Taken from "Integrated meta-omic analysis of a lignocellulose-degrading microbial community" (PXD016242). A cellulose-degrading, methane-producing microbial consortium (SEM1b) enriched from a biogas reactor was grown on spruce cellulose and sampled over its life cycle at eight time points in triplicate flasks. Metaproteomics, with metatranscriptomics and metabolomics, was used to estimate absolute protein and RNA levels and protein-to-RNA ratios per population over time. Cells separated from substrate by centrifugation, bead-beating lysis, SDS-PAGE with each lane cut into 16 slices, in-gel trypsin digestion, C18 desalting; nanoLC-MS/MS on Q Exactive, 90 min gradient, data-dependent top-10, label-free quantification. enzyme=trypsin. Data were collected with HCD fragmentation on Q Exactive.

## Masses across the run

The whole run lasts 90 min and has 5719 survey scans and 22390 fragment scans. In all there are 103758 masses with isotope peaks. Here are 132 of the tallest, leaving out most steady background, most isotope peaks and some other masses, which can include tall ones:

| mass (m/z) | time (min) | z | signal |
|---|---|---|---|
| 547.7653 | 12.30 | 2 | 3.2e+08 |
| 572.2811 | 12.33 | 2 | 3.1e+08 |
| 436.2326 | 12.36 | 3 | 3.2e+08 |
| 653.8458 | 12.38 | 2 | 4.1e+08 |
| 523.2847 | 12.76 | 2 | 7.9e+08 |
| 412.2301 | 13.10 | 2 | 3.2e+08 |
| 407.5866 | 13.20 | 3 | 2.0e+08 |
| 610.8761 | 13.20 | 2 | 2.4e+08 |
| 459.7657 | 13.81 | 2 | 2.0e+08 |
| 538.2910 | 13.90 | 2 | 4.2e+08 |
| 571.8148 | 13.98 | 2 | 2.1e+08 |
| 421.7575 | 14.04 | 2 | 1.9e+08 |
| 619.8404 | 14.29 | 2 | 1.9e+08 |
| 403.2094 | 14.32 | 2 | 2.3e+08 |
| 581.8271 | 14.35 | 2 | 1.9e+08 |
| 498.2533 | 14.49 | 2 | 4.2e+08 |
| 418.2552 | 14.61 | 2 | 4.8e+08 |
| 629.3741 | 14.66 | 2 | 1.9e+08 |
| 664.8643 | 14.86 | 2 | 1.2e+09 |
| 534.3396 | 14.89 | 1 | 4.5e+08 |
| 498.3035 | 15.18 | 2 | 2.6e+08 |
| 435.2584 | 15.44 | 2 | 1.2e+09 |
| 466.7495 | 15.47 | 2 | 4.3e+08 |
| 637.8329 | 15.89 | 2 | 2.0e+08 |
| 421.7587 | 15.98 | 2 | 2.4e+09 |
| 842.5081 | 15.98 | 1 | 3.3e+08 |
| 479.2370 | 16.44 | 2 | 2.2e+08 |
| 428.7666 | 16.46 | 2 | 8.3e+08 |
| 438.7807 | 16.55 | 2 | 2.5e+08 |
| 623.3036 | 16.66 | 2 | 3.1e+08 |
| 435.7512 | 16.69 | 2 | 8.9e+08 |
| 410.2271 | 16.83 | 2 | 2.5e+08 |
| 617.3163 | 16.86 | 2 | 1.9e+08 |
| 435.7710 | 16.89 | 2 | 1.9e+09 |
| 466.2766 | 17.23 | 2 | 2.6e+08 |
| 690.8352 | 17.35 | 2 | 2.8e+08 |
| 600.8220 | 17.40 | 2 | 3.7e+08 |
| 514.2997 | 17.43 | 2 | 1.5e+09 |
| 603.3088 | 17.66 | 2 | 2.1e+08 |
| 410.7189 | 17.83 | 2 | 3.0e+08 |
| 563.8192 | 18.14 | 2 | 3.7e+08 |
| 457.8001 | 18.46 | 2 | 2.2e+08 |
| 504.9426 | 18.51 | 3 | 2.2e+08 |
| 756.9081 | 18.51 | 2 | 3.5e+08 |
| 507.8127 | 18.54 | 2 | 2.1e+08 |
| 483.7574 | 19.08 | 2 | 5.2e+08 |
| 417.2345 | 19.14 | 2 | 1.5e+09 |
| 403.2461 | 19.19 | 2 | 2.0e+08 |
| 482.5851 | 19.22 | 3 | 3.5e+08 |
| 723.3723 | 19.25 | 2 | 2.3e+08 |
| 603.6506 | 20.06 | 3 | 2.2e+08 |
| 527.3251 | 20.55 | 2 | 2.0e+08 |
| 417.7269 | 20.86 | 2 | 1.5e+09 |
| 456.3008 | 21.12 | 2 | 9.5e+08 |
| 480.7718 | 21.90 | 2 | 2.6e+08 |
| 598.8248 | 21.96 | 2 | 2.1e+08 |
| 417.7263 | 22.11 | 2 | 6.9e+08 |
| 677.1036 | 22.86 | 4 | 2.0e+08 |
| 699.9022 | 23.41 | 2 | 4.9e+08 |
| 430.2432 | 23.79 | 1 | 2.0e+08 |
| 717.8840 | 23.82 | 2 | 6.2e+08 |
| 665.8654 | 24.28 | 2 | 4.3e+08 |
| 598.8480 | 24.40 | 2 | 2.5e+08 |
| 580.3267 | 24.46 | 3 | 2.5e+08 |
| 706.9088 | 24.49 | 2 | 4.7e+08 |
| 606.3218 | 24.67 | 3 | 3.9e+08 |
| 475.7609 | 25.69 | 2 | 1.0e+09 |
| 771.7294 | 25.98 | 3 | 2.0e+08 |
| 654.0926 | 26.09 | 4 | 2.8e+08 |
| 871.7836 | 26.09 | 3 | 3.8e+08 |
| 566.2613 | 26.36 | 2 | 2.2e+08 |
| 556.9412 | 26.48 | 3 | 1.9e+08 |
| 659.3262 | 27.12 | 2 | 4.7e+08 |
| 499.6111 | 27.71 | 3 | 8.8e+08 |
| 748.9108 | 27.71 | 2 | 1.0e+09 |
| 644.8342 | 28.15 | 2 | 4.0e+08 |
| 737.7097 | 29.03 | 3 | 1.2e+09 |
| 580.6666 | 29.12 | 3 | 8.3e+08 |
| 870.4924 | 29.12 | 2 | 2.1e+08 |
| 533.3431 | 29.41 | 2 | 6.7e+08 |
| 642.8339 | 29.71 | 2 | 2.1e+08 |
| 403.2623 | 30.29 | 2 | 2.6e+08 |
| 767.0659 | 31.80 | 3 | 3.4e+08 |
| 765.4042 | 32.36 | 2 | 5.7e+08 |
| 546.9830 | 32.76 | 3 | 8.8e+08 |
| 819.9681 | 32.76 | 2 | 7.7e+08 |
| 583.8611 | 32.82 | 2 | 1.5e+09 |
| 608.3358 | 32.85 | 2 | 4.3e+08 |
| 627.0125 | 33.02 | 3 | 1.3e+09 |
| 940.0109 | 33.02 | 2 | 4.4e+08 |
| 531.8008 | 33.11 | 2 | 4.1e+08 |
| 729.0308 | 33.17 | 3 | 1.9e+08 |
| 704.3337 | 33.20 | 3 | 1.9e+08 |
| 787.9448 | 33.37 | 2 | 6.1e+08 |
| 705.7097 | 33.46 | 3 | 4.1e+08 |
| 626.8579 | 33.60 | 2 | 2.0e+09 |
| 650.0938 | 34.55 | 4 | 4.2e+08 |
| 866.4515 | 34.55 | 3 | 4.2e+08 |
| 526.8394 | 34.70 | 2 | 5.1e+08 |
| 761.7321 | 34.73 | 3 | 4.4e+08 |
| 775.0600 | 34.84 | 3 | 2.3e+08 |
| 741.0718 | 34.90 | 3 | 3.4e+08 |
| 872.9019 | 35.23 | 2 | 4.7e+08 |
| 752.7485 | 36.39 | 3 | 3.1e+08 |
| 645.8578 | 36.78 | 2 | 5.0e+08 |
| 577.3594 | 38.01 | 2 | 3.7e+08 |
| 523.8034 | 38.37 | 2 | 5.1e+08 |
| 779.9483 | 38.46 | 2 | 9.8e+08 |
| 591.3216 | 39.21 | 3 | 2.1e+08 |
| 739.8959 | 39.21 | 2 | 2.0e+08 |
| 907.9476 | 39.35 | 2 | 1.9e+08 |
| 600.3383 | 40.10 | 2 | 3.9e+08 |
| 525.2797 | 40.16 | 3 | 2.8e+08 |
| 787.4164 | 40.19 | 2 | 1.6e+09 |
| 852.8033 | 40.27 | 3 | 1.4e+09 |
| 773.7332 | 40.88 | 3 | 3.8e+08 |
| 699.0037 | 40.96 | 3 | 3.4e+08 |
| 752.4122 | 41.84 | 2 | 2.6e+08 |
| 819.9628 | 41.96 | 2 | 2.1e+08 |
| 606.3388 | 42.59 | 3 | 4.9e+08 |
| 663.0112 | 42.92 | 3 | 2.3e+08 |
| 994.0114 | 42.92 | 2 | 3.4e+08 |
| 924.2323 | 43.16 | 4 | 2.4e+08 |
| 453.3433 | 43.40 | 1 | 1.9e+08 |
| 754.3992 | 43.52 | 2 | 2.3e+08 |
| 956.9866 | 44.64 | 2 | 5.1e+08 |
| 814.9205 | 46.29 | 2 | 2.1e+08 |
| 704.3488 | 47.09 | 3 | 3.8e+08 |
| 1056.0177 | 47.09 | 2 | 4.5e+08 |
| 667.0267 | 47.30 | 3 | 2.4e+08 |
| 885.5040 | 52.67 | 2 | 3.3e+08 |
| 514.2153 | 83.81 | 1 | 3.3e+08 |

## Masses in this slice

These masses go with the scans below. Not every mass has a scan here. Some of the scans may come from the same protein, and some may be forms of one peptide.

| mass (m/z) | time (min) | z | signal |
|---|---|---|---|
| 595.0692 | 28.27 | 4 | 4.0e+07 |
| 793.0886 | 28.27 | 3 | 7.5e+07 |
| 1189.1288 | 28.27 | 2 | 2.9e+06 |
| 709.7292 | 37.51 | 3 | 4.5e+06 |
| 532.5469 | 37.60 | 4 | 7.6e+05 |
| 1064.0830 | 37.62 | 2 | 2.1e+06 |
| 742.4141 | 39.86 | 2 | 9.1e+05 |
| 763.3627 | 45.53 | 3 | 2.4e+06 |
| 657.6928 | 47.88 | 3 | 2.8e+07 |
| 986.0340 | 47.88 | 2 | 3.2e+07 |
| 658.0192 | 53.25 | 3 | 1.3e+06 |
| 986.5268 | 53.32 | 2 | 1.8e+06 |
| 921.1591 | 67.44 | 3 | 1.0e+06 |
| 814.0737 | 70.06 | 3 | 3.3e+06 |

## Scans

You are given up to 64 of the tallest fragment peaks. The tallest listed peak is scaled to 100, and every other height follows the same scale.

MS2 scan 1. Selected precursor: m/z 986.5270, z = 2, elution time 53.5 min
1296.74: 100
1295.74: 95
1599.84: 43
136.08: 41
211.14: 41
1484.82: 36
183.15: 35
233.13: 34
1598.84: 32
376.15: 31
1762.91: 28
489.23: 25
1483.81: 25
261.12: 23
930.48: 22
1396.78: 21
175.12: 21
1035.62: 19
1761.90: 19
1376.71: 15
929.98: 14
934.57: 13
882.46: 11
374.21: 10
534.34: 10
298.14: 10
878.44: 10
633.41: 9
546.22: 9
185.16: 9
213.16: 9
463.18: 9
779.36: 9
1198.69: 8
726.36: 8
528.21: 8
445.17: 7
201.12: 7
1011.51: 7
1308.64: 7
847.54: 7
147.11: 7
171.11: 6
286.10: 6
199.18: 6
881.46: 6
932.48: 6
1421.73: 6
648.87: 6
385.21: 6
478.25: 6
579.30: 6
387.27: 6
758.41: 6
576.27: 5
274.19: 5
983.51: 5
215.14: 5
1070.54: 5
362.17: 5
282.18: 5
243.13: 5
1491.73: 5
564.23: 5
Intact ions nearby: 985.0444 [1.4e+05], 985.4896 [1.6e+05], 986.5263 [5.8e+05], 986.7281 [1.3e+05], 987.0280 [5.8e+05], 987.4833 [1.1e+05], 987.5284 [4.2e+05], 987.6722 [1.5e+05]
Matched peaks:
136.08	Y immonium
175.12	y1
183.15	a2
185.16	int(IV-28)
211.14	b2
213.16	int(IV)
215.14	int(TI)
233.13	int(PY-28)
261.12	int(PY)
274.19	y2
362.17	int(TPY)
374.21	b3
376.15	int(PYN(+0.98))
387.27	y3
463.18	int(PYN(+0.98)S)
489.23	b4
534.34	y4
564.23	int(PYN(+0.98)ST)
576.27	b5
633.41	y5
847.54	y7
881.46	y15^2
929.98	y16^2
930.48	y16^2 M+1
934.57	y8
1035.62	y9
1198.69	y10
1295.74	y11
1296.74	y11 M+1
1396.78	y12
1483.81	y13
1484.82	y13 M+1
1598.84	y14
1599.84	y14 M+1
1761.90	y15
1762.91	y15 M+1
Candidate: LPYN(+0.98)STPYTSTIVFLVR
Probability: 0.99
Other possibilities: n/a
Source protein: Sulfate ABC transporter, periplasmic sulfate-binding protein (Cthe_2531, A3DIF4, Acetivibrio thermocellus)

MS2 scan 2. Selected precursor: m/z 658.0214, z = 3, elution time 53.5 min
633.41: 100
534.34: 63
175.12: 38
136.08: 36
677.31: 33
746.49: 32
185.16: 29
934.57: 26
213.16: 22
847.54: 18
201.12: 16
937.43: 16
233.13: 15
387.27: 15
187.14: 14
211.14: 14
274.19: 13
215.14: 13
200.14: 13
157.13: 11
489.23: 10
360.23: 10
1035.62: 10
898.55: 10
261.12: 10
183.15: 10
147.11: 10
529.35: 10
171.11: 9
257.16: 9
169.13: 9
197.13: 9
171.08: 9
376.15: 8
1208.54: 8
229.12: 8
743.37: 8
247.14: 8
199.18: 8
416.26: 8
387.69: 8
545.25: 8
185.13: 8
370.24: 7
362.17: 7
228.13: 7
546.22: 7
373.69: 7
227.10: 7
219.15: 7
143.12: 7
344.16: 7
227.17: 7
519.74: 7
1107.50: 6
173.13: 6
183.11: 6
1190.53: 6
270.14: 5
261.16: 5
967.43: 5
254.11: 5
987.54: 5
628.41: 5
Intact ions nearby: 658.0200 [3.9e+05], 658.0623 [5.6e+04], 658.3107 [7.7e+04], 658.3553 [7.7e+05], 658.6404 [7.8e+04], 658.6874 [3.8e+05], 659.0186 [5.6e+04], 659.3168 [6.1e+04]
The same neutral mass as scan 1, in a different charge state and at about the same time. Shared peaks include scan 1's y1, y2, y3, y4, y5, y7, y8 and y9.
Matched peaks:
136.08	Y immonium
175.12	y1
183.15	a2
185.16	int(IV-28)
187.14	int(TI-28)
197.13	int(TI-18)
211.14	b2
213.16	int(IV)
215.14	int(TI)
219.15	int(VF-28)
233.13	int(PY-28)
247.14	int(VF)
257.16	y2-17
261.12	int(PY)
261.16	int(FL)
274.19	y2
344.16	int(TPY-18)
360.23	int(IVF)
362.17	int(TPY)
370.24	y3-17
376.15	int(PYN(+0.98))
387.27	y3
489.23	b4
534.34	y4
633.41	y5
677.31	b6
746.49	y6
847.54	y7
934.57	y8
937.43	b8
1035.62	y9
1107.50	b10-18
1208.54	b11-18
Candidate: LPYN(+0.98)STPYTSTIVFLVR
Probability: 0.95
Other possibilities: n/a
Source protein: Sulfate ABC transporter, periplasmic sulfate-binding protein (Cthe_2531, A3DIF4, Acetivibrio thermocellus)

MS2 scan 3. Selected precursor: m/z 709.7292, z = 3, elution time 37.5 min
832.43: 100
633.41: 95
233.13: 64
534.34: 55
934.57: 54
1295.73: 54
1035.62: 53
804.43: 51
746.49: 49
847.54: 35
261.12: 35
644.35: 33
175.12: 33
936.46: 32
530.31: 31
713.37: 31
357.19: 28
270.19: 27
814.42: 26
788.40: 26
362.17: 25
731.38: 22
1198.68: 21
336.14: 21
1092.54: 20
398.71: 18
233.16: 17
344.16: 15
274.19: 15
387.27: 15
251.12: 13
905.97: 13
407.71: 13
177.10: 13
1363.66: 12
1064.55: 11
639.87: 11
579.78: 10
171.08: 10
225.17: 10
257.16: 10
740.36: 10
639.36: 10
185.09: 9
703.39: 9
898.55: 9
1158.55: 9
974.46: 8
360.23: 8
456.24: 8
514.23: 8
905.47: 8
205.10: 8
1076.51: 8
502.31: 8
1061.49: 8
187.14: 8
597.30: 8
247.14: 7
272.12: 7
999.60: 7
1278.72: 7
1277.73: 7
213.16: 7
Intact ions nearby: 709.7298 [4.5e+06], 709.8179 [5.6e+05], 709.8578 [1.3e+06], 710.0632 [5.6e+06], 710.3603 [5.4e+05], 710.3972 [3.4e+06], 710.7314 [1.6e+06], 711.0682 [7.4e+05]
Relative to scan 2, this peptide measures about 155.12 Da heavier. Shared peaks include scan 2's y2, y3, y4, y5, y6, y7, y8 and y9. Moved by the same mass: that scan's b4 to 644.35 (b5 here), b6 to 832.43 (b7 here), b8 to 1092.54 (b9 here).
Matched peaks:
175.12	y1
213.16	int(IV)
233.13	int(PY-28)
247.14	int(VF)
257.16	y2-17
261.12	int(PY)
270.19	b2
274.19	y2
344.16	int(TPY-18)
357.19	b6-18^2
360.23	int(IVF)
362.17	int(TPY)
387.27	y3
407.71	b7-18^2
456.24	b8-18^2
502.31	a4
530.31	b4
534.34	y4
597.30	b10^2
633.41	y5
639.36	y11-18^2
639.87	y11-18^2 M+1
644.35	b5
703.39	a6
713.37	b6-18
731.38	b6
746.49	y6
804.43	a7
814.42	b7-18
832.43	b7
847.54	y7
934.57	y8
1035.62	y9
1064.55	a9
1092.54	b9
1198.68	y10
1277.73	y11-18
1278.72	y11-18 M+1
1295.73	y11
1363.66	b12-18
Candidate: RLPYNSTPYTSTIVFLVR
Probability: 0.90
Other possibilities: n/a
Source protein: Sulfate ABC transporter, periplasmic sulfate-binding protein (Cthe_2531, A3DIF4, Acetivibrio thermocellus)
Likely co-fragmented peptide: FLPSYAGFLM(+15.99)EK (2+, m/z 709.86): y6 740.36, y8 974.46, y9 1061.49, y10 1158.55

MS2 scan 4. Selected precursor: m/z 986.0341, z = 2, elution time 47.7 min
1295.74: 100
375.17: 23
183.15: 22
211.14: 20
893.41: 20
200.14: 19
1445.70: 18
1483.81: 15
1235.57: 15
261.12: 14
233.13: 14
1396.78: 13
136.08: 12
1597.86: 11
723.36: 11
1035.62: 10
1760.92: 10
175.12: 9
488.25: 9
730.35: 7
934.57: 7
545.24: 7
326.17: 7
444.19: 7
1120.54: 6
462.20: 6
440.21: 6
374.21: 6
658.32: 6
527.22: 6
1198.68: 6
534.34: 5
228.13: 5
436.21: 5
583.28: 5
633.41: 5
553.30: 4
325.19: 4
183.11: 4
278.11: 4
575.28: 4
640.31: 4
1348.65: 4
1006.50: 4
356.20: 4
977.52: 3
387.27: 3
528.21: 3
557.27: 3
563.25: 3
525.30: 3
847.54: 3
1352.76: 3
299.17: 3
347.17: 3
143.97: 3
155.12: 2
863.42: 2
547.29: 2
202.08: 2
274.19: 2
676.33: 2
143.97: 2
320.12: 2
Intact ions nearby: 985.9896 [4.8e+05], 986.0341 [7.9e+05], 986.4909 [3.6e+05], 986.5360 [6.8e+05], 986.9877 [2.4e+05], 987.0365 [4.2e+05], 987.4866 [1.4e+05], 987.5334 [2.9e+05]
Against scan 1, the neutral mass is about 0.99 Da lighter. The peaks in common include that scan's y5, y7, y8, y9, y10, y11, y12 and y13. Moved by the same mass: scan 1's b4 to 488.25, b5 to 575.28, y14 to 1597.86, y15 to 1760.92.
Matched peaks:
136.08	Y immonium
175.12	y1
183.15	a2
202.08	int(NS)
211.14	b2
233.13	int(PY-28)
261.12	int(PY)
274.19	y2
278.11	int(YN)
356.20	b3-18
374.21	b3
375.17	int(PYN)
387.27	y3
462.20	int(PYNS)
488.25	b4
534.34	y4
547.29	a5
557.27	b5-18
563.25	int(PYNST)
575.28	b5
633.41	y5
658.32	b6-18
676.33	b6
847.54	y7
934.57	y8
977.52	parent-17^2
1035.62	y9
1198.68	y10
1295.74	y11
1396.78	y12
1483.81	y13
1597.86	y14
1760.92	y15
Candidate: LPYNSTPYTSTIVFLVR
Probability: 0.99
Other possibilities: n/a
Source protein: Sulfate ABC transporter, periplasmic sulfate-binding protein (Cthe_2531, A3DIF4, Acetivibrio thermocellus)

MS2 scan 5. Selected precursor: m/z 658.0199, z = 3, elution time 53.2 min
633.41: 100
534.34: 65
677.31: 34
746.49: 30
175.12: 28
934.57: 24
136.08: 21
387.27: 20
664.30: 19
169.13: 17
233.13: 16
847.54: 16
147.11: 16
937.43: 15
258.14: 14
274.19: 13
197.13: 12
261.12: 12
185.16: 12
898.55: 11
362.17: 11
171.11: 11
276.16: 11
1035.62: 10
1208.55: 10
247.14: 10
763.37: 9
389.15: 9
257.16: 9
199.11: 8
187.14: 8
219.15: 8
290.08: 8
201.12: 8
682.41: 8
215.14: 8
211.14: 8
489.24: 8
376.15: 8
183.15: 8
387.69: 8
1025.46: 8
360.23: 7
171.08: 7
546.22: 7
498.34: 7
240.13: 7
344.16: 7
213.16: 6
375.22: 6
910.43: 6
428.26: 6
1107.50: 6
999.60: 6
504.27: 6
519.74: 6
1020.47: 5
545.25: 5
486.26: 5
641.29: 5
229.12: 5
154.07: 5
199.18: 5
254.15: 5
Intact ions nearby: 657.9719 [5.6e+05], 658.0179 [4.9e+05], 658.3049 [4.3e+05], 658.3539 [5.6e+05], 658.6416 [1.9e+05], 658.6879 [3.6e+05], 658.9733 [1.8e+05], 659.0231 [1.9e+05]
Same neutral mass as scan 1, in a different charge state and at about the same time. The peaks in common include that scan's y1, y2, y3, y4, y5, y7, y8 and y9.
Matched peaks:
136.08	Y immonium
171.11	int(TP-28)
175.12	y1
183.15	a2
185.16	int(IV-28)
187.14	int(TI-28)
197.13	int(TI-18)
199.11	int(TP)
211.14	b2
213.16	int(IV)
215.14	int(TI)
219.15	int(VF-28)
233.13	int(PY-28)
247.14	int(VF)
257.16	y2-17
261.12	int(PY)
274.19	y2
344.16	int(TPY-18)
360.23	int(IVF)
362.17	int(TPY)
376.15	int(PYN(+0.98))
387.27	y3
489.24	b4
534.34	y4
633.41	y5
677.31	b6
746.49	y6
847.54	y7
934.57	y8
937.43	b8
1020.47	b9-18
1035.62	y9
1107.50	b10-18
1208.55	b11-18
Candidate: LPYN(+0.98)STPYTSTIVFLVR
Probability: 0.95
Other possibilities: n/a
Source protein: Sulfate ABC transporter, periplasmic sulfate-binding protein (Cthe_2531, A3DIF4, Acetivibrio thermocellus)

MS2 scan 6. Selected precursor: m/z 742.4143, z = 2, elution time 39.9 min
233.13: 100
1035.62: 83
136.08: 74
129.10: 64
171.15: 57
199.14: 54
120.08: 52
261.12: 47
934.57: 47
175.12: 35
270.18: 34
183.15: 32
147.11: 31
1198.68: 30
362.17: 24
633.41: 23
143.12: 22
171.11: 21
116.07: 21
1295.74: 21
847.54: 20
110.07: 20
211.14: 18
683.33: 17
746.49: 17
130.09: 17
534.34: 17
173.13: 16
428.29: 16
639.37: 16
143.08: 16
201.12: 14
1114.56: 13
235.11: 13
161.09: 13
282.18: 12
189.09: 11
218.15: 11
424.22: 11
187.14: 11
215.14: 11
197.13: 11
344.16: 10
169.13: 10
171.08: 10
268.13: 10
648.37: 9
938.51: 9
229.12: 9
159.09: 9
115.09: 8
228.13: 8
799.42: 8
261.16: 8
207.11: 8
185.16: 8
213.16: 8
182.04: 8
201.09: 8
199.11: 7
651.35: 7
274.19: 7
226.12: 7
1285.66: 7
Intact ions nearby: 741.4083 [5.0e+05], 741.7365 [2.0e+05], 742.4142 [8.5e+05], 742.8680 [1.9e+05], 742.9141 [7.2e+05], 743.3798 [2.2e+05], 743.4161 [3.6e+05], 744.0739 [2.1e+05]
Relative to scan 4, this peptide measures about 487.24 Da lighter. Shared peaks include that scan's y2, y4, y5, y7, y8, y9, y10 and y11. Shifted by that mass: scan 4's b6 to 189.09 (b2 here).
Matched peaks:
120.08	F immonium
136.08	Y immonium
161.09	a2
171.08	b2-18
175.12	y1
189.09	b2
268.13	b3-18
274.19	y2
344.16	int(TPY-18)
362.17	int(TPY)
534.34	y4
633.41	y5
639.37	y11-18^2
648.37	y11^2
746.49	y6
847.54	y7
934.57	y8
1035.62	y9
1198.68	y10
1295.74	y11
Candidate: STPYTSTIVFLVR
Probability: 0.99
Other possibilities: n/a
Source protein: Sulfate ABC transporter, periplasmic sulfate-binding protein (Cthe_2531, A3DIF4, Acetivibrio thermocellus)

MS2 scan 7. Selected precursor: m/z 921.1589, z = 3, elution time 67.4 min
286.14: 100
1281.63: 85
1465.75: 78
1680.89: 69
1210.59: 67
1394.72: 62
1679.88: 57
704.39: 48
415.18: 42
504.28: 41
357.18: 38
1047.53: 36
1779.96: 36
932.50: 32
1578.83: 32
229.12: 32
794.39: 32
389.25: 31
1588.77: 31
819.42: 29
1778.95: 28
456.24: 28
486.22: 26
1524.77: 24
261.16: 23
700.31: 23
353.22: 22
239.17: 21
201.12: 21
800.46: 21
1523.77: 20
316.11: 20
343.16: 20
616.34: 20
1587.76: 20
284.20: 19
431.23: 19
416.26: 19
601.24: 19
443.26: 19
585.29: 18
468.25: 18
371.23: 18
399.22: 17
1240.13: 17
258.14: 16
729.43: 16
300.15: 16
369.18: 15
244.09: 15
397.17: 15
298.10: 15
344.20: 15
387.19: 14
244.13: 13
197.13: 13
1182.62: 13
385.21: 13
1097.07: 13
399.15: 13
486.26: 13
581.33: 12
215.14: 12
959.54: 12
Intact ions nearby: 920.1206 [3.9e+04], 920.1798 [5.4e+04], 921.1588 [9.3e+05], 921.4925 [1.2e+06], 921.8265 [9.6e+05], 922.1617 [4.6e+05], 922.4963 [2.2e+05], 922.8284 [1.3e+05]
Matched peaks:
197.13	int(TL-18)
201.12	int(VT)
215.14	int(TL)
229.12	int(ID)
244.13	y2-17
261.16	y2
284.20	b3
286.14	int(IDG)
298.10	int(EAD-18)
300.15	int(GLE)
316.11	int(EAD)
371.23	a4
385.21	int(VIDG)
389.25	y3
399.22	b4
415.18	int(DGLE)
456.24	b5
504.28	y4
704.39	y6
819.42	y7
932.50	y8
1047.53	y9
1097.07	y20^2
1210.59	y10
1281.63	y11
1394.72	y12
1465.75	y13
1578.83	y14
1679.88	y15
1680.89	y15 M+1
1778.95	y16
1779.96	y16 M+1
Candidate: AVIDGLEADVVTLALAYDIDSIN(+0.98)KNK
Probability: 0.98
Other possibilities: n/a
Source protein: Sulfate ABC transporter, periplasmic sulfate-binding protein (Cthe_2531, A3DIF4, Acetivibrio thermocellus)

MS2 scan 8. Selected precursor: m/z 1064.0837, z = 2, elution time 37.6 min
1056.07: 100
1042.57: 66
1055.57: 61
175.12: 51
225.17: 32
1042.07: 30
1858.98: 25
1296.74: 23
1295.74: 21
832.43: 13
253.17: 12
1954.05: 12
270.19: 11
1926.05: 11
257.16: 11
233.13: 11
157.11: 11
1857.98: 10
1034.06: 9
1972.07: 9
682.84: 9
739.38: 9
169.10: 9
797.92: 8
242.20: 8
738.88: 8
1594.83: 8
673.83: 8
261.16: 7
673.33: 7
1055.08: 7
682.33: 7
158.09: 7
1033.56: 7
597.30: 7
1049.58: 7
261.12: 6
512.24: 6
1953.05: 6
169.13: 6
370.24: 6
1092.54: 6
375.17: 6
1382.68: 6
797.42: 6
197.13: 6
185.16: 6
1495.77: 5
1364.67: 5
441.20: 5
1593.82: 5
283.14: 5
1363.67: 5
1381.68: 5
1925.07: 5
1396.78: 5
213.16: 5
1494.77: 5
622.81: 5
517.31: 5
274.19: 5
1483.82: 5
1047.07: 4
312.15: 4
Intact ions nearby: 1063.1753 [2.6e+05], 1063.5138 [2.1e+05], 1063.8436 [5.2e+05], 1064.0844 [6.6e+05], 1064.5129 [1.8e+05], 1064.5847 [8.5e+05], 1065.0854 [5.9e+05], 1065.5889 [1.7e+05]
The same neutral mass as scan 3, in a different charge state and at about the same time. The peaks in common include that scan's b2, b7, b9, b10^2, y1, y2 and y11.
Matched peaks:
157.11	y1-18
158.09	y1-17
175.12	y1
185.16	int(IV-28)
213.16	int(IV)
233.13	int(PY-28)
242.20	a2
253.17	b2-17
257.16	y2-17
261.12	int(PY)
270.19	b2
274.19	y2
370.24	y3-17
375.17	int(PYN)
517.31	y4-17
597.30	b10^2
682.33	b12-18^2
682.84	b12-17^2
738.88	b13-18^2
739.38	b13-18^2 M+1
797.42	b14^2
797.92	b14^2 M+1
832.43	b7
1055.08	parent-18^2
1055.57	parent-17^2
1056.07	parent-17^2 M+1
1092.54	b9
1295.74	y11
1296.74	y11 M+1
1363.67	b12-18
1364.67	b12-18 M+1
1381.68	b12
1382.68	b12 M+1
1396.78	y12
1483.82	y13
1494.77	b13
1495.77	b13 M+1
1593.82	b14
1594.83	b14 M+1
1857.98	y16
1925.07	a17
1953.05	b17
1954.05	y17-17
Candidate: RLPYNSTPYTSTIVFLVR
Probability: 0.99
Other possibilities: n/a
Source protein: Sulfate ABC transporter, periplasmic sulfate-binding protein (Cthe_2531, A3DIF4, Acetivibrio thermocellus)

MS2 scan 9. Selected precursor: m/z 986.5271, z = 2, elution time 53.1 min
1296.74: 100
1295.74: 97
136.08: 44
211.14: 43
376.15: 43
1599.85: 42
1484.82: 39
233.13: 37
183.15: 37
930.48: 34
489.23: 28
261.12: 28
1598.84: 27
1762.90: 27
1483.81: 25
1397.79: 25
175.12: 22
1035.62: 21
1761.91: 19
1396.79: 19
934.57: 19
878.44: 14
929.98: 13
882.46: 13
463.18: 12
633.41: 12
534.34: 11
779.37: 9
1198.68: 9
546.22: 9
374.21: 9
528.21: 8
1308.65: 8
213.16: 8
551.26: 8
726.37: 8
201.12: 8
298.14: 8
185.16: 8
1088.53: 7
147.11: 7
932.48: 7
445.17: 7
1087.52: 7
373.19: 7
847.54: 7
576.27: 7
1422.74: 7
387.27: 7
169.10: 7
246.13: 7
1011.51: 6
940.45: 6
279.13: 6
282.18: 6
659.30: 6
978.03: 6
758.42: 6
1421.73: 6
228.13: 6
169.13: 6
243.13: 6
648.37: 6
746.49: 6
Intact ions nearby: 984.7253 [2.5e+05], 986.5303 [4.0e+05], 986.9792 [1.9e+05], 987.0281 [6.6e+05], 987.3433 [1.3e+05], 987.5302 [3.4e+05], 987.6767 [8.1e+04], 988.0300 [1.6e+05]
The same precursor as scan 1 and at about the same time. Shared peaks include scan 1's y9, y10, y11, y12, y13, y14, y15 and y16^2.
Matched peaks:
136.08	Y immonium
175.12	y1
183.15	a2
185.16	int(IV-28)
211.14	b2
213.16	int(IV)
233.13	int(PY-28)
261.12	int(PY)
374.21	b3
376.15	int(PYN(+0.98))
387.27	y3
463.18	int(PYN(+0.98)S)
489.23	b4
534.34	y4
576.27	b5
633.41	y5
648.37	y11^2
659.30	b6-18
746.49	y6
847.54	y7
929.98	y16^2
934.57	y8
1035.62	y9
1198.68	y10
1295.74	y11
1296.74	y11 M+1
1396.79	y12
1397.79	y12 M+1
1483.81	y13
1484.82	y13 M+1
1598.84	y14
1599.85	y14 M+1
1761.91	y15
1762.90	y15 M+1
Candidate: LPYN(+0.98)STPYTSTIVFLVR
Probability: 0.99
Other possibilities: n/a
Source protein: Sulfate ABC transporter, periplasmic sulfate-binding protein (Cthe_2531, A3DIF4, Acetivibrio thermocellus)

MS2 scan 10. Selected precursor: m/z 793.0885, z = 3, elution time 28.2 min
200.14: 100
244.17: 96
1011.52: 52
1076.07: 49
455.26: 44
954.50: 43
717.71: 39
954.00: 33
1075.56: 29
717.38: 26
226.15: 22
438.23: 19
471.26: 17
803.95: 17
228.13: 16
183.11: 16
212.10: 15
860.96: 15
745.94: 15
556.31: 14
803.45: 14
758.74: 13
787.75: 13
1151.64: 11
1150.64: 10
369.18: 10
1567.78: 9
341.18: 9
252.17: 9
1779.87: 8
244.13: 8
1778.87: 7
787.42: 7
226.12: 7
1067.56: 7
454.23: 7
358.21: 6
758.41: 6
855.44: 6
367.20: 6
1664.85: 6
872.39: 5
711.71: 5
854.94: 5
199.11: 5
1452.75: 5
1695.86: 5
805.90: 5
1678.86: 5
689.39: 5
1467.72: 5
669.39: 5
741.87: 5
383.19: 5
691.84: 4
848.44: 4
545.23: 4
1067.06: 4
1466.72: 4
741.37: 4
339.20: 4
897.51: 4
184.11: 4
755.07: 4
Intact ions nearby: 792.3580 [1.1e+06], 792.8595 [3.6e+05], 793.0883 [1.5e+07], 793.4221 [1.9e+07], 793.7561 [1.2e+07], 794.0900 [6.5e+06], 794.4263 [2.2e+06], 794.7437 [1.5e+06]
Matched peaks:
184.11	int(PN-28)
199.11	int(TP)
200.14	a2
212.10	int(PN)
226.15	y2-18
228.13	b2
244.13	int(KD)
244.17	y2
339.20	b3-17
341.18	y3-17
358.21	y3
383.19	int(PGVE)
438.23	y4-17
454.23	b4-17
455.26	y4
471.26	b4
545.23	int(KDWD)
556.31	y5
669.39	y6
689.39	y13^2
717.38	y19^3
717.71	y19^3 M+1
745.94	y14^2
755.07	y20^3
787.42	parent-17^3
787.75	parent-17^3 M+1
803.45	y15^2
803.95	y15^2 M+1
854.94	b15^2
855.44	b15^2 M+1
860.96	y16^2
897.51	y8
954.00	y17^2
954.50	y17^2 M+1
1011.52	y18^2
1067.06	y19-17^2
1067.56	b19^2
1075.56	y19^2
1076.07	y19^2 M+1
1150.64	y11
1151.64	y11 M+1
Candidate: NIKDWDDLARPGVEVITPNPK
Probability: 0.99
Other possibilities: n/a
Source protein: Sulfate ABC transporter, periplasmic sulfate-binding protein (Cthe_2531, A3DIF4, Acetivibrio thermocellus)

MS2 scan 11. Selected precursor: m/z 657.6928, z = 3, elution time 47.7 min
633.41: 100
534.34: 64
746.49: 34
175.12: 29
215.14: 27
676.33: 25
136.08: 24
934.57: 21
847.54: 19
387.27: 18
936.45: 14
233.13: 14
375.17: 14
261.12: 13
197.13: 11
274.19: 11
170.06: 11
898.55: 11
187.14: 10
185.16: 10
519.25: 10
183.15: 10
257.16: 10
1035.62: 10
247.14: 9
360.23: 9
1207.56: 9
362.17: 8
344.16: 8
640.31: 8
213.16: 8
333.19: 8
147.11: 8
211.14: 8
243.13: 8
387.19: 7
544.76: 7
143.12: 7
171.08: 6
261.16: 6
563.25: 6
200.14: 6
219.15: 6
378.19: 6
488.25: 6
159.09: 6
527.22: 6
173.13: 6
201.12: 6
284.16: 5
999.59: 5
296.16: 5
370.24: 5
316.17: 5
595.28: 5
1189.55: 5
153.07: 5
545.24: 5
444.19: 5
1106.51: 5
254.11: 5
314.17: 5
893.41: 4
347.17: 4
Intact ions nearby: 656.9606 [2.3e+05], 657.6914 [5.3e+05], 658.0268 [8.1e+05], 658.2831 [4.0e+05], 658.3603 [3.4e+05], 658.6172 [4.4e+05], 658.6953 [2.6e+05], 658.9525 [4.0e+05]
Same neutral mass as scan 4, in a different charge state and at about the same time. Recurring here: scan 4's y1, y2, y3, y4, y5, y7, y8 and y9.
Matched peaks:
136.08	Y immonium
175.12	y1
183.15	a2
185.16	int(IV-28)
187.14	int(TI-28)
197.13	int(TI-18)
211.14	b2
213.16	int(IV)
215.14	int(TI)
219.15	int(VF-28)
233.13	int(PY-28)
247.14	int(VF)
257.16	y2-17
261.12	int(PY)
261.16	int(FL)
274.19	y2
344.16	int(TPY-18)
360.23	int(IVF)
362.17	int(TPY)
370.24	y3-17
375.17	int(PYN)
387.27	y3
488.25	b4
534.34	y4
563.25	int(PYNST)
633.41	y5
676.33	b6
746.49	y6
847.54	y7
934.57	y8
936.45	b8
1035.62	y9
1106.51	b10-18
1207.56	b11-18
Candidate: LPYNSTPYTSTIVFLVR
Probability: 0.99
Other possibilities: n/a
Source protein: Sulfate ABC transporter, periplasmic sulfate-binding protein (Cthe_2531, A3DIF4, Acetivibrio thermocellus)

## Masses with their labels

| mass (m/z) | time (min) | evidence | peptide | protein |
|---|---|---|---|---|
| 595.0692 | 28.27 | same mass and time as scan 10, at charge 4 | NIKDWDDLARPGVEVITPNPK | Sulfate ABC transporter, periplasmic sulfate-binding protein (A3DIF4) |
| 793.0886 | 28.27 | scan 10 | NIKDWDDLARPGVEVITPNPK | Sulfate ABC transporter, periplasmic sulfate-binding protein (A3DIF4) |
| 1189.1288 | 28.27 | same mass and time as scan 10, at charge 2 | NIKDWDDLARPGVEVITPNPK | Sulfate ABC transporter, periplasmic sulfate-binding protein (A3DIF4) |
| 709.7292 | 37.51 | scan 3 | RLPYNSTPYTSTIVFLVR | Sulfate ABC transporter, periplasmic sulfate-binding protein (A3DIF4) |
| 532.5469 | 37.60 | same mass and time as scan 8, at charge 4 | RLPYNSTPYTSTIVFLVR | Sulfate ABC transporter, periplasmic sulfate-binding protein (A3DIF4) |
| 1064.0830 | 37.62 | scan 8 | RLPYNSTPYTSTIVFLVR | Sulfate ABC transporter, periplasmic sulfate-binding protein (A3DIF4) |
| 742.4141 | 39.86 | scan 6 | STPYTSTIVFLVR | Sulfate ABC transporter, periplasmic sulfate-binding protein (A3DIF4) |
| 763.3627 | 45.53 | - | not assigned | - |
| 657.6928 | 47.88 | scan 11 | LPYNSTPYTSTIVFLVR | Sulfate ABC transporter, periplasmic sulfate-binding protein (A3DIF4) |
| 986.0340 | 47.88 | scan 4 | LPYNSTPYTSTIVFLVR | Sulfate ABC transporter, periplasmic sulfate-binding protein (A3DIF4) |
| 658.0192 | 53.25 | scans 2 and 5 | LPYN(+0.98)STPYTSTIVFLVR | Sulfate ABC transporter, periplasmic sulfate-binding protein (A3DIF4) |
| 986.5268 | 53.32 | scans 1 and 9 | LPYN(+0.98)STPYTSTIVFLVR | Sulfate ABC transporter, periplasmic sulfate-binding protein (A3DIF4) |
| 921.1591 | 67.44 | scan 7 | AVIDGLEADVVTLALAYDIDSIN(+0.98)KNK | Sulfate ABC transporter, periplasmic sulfate-binding protein (A3DIF4) |
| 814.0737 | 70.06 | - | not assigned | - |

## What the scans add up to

- Scans 1, 2, 3, 4, 5, 6, 7, 8, 9, 10 and 11: 5 peptides of Sulfate ABC transporter, periplasmic sulfate-binding protein (Cthe_2531, A3DIF4, Acetivibrio thermocellus). These scans cover residues 95-120, 130-147 and 153-173 of its 356 residues.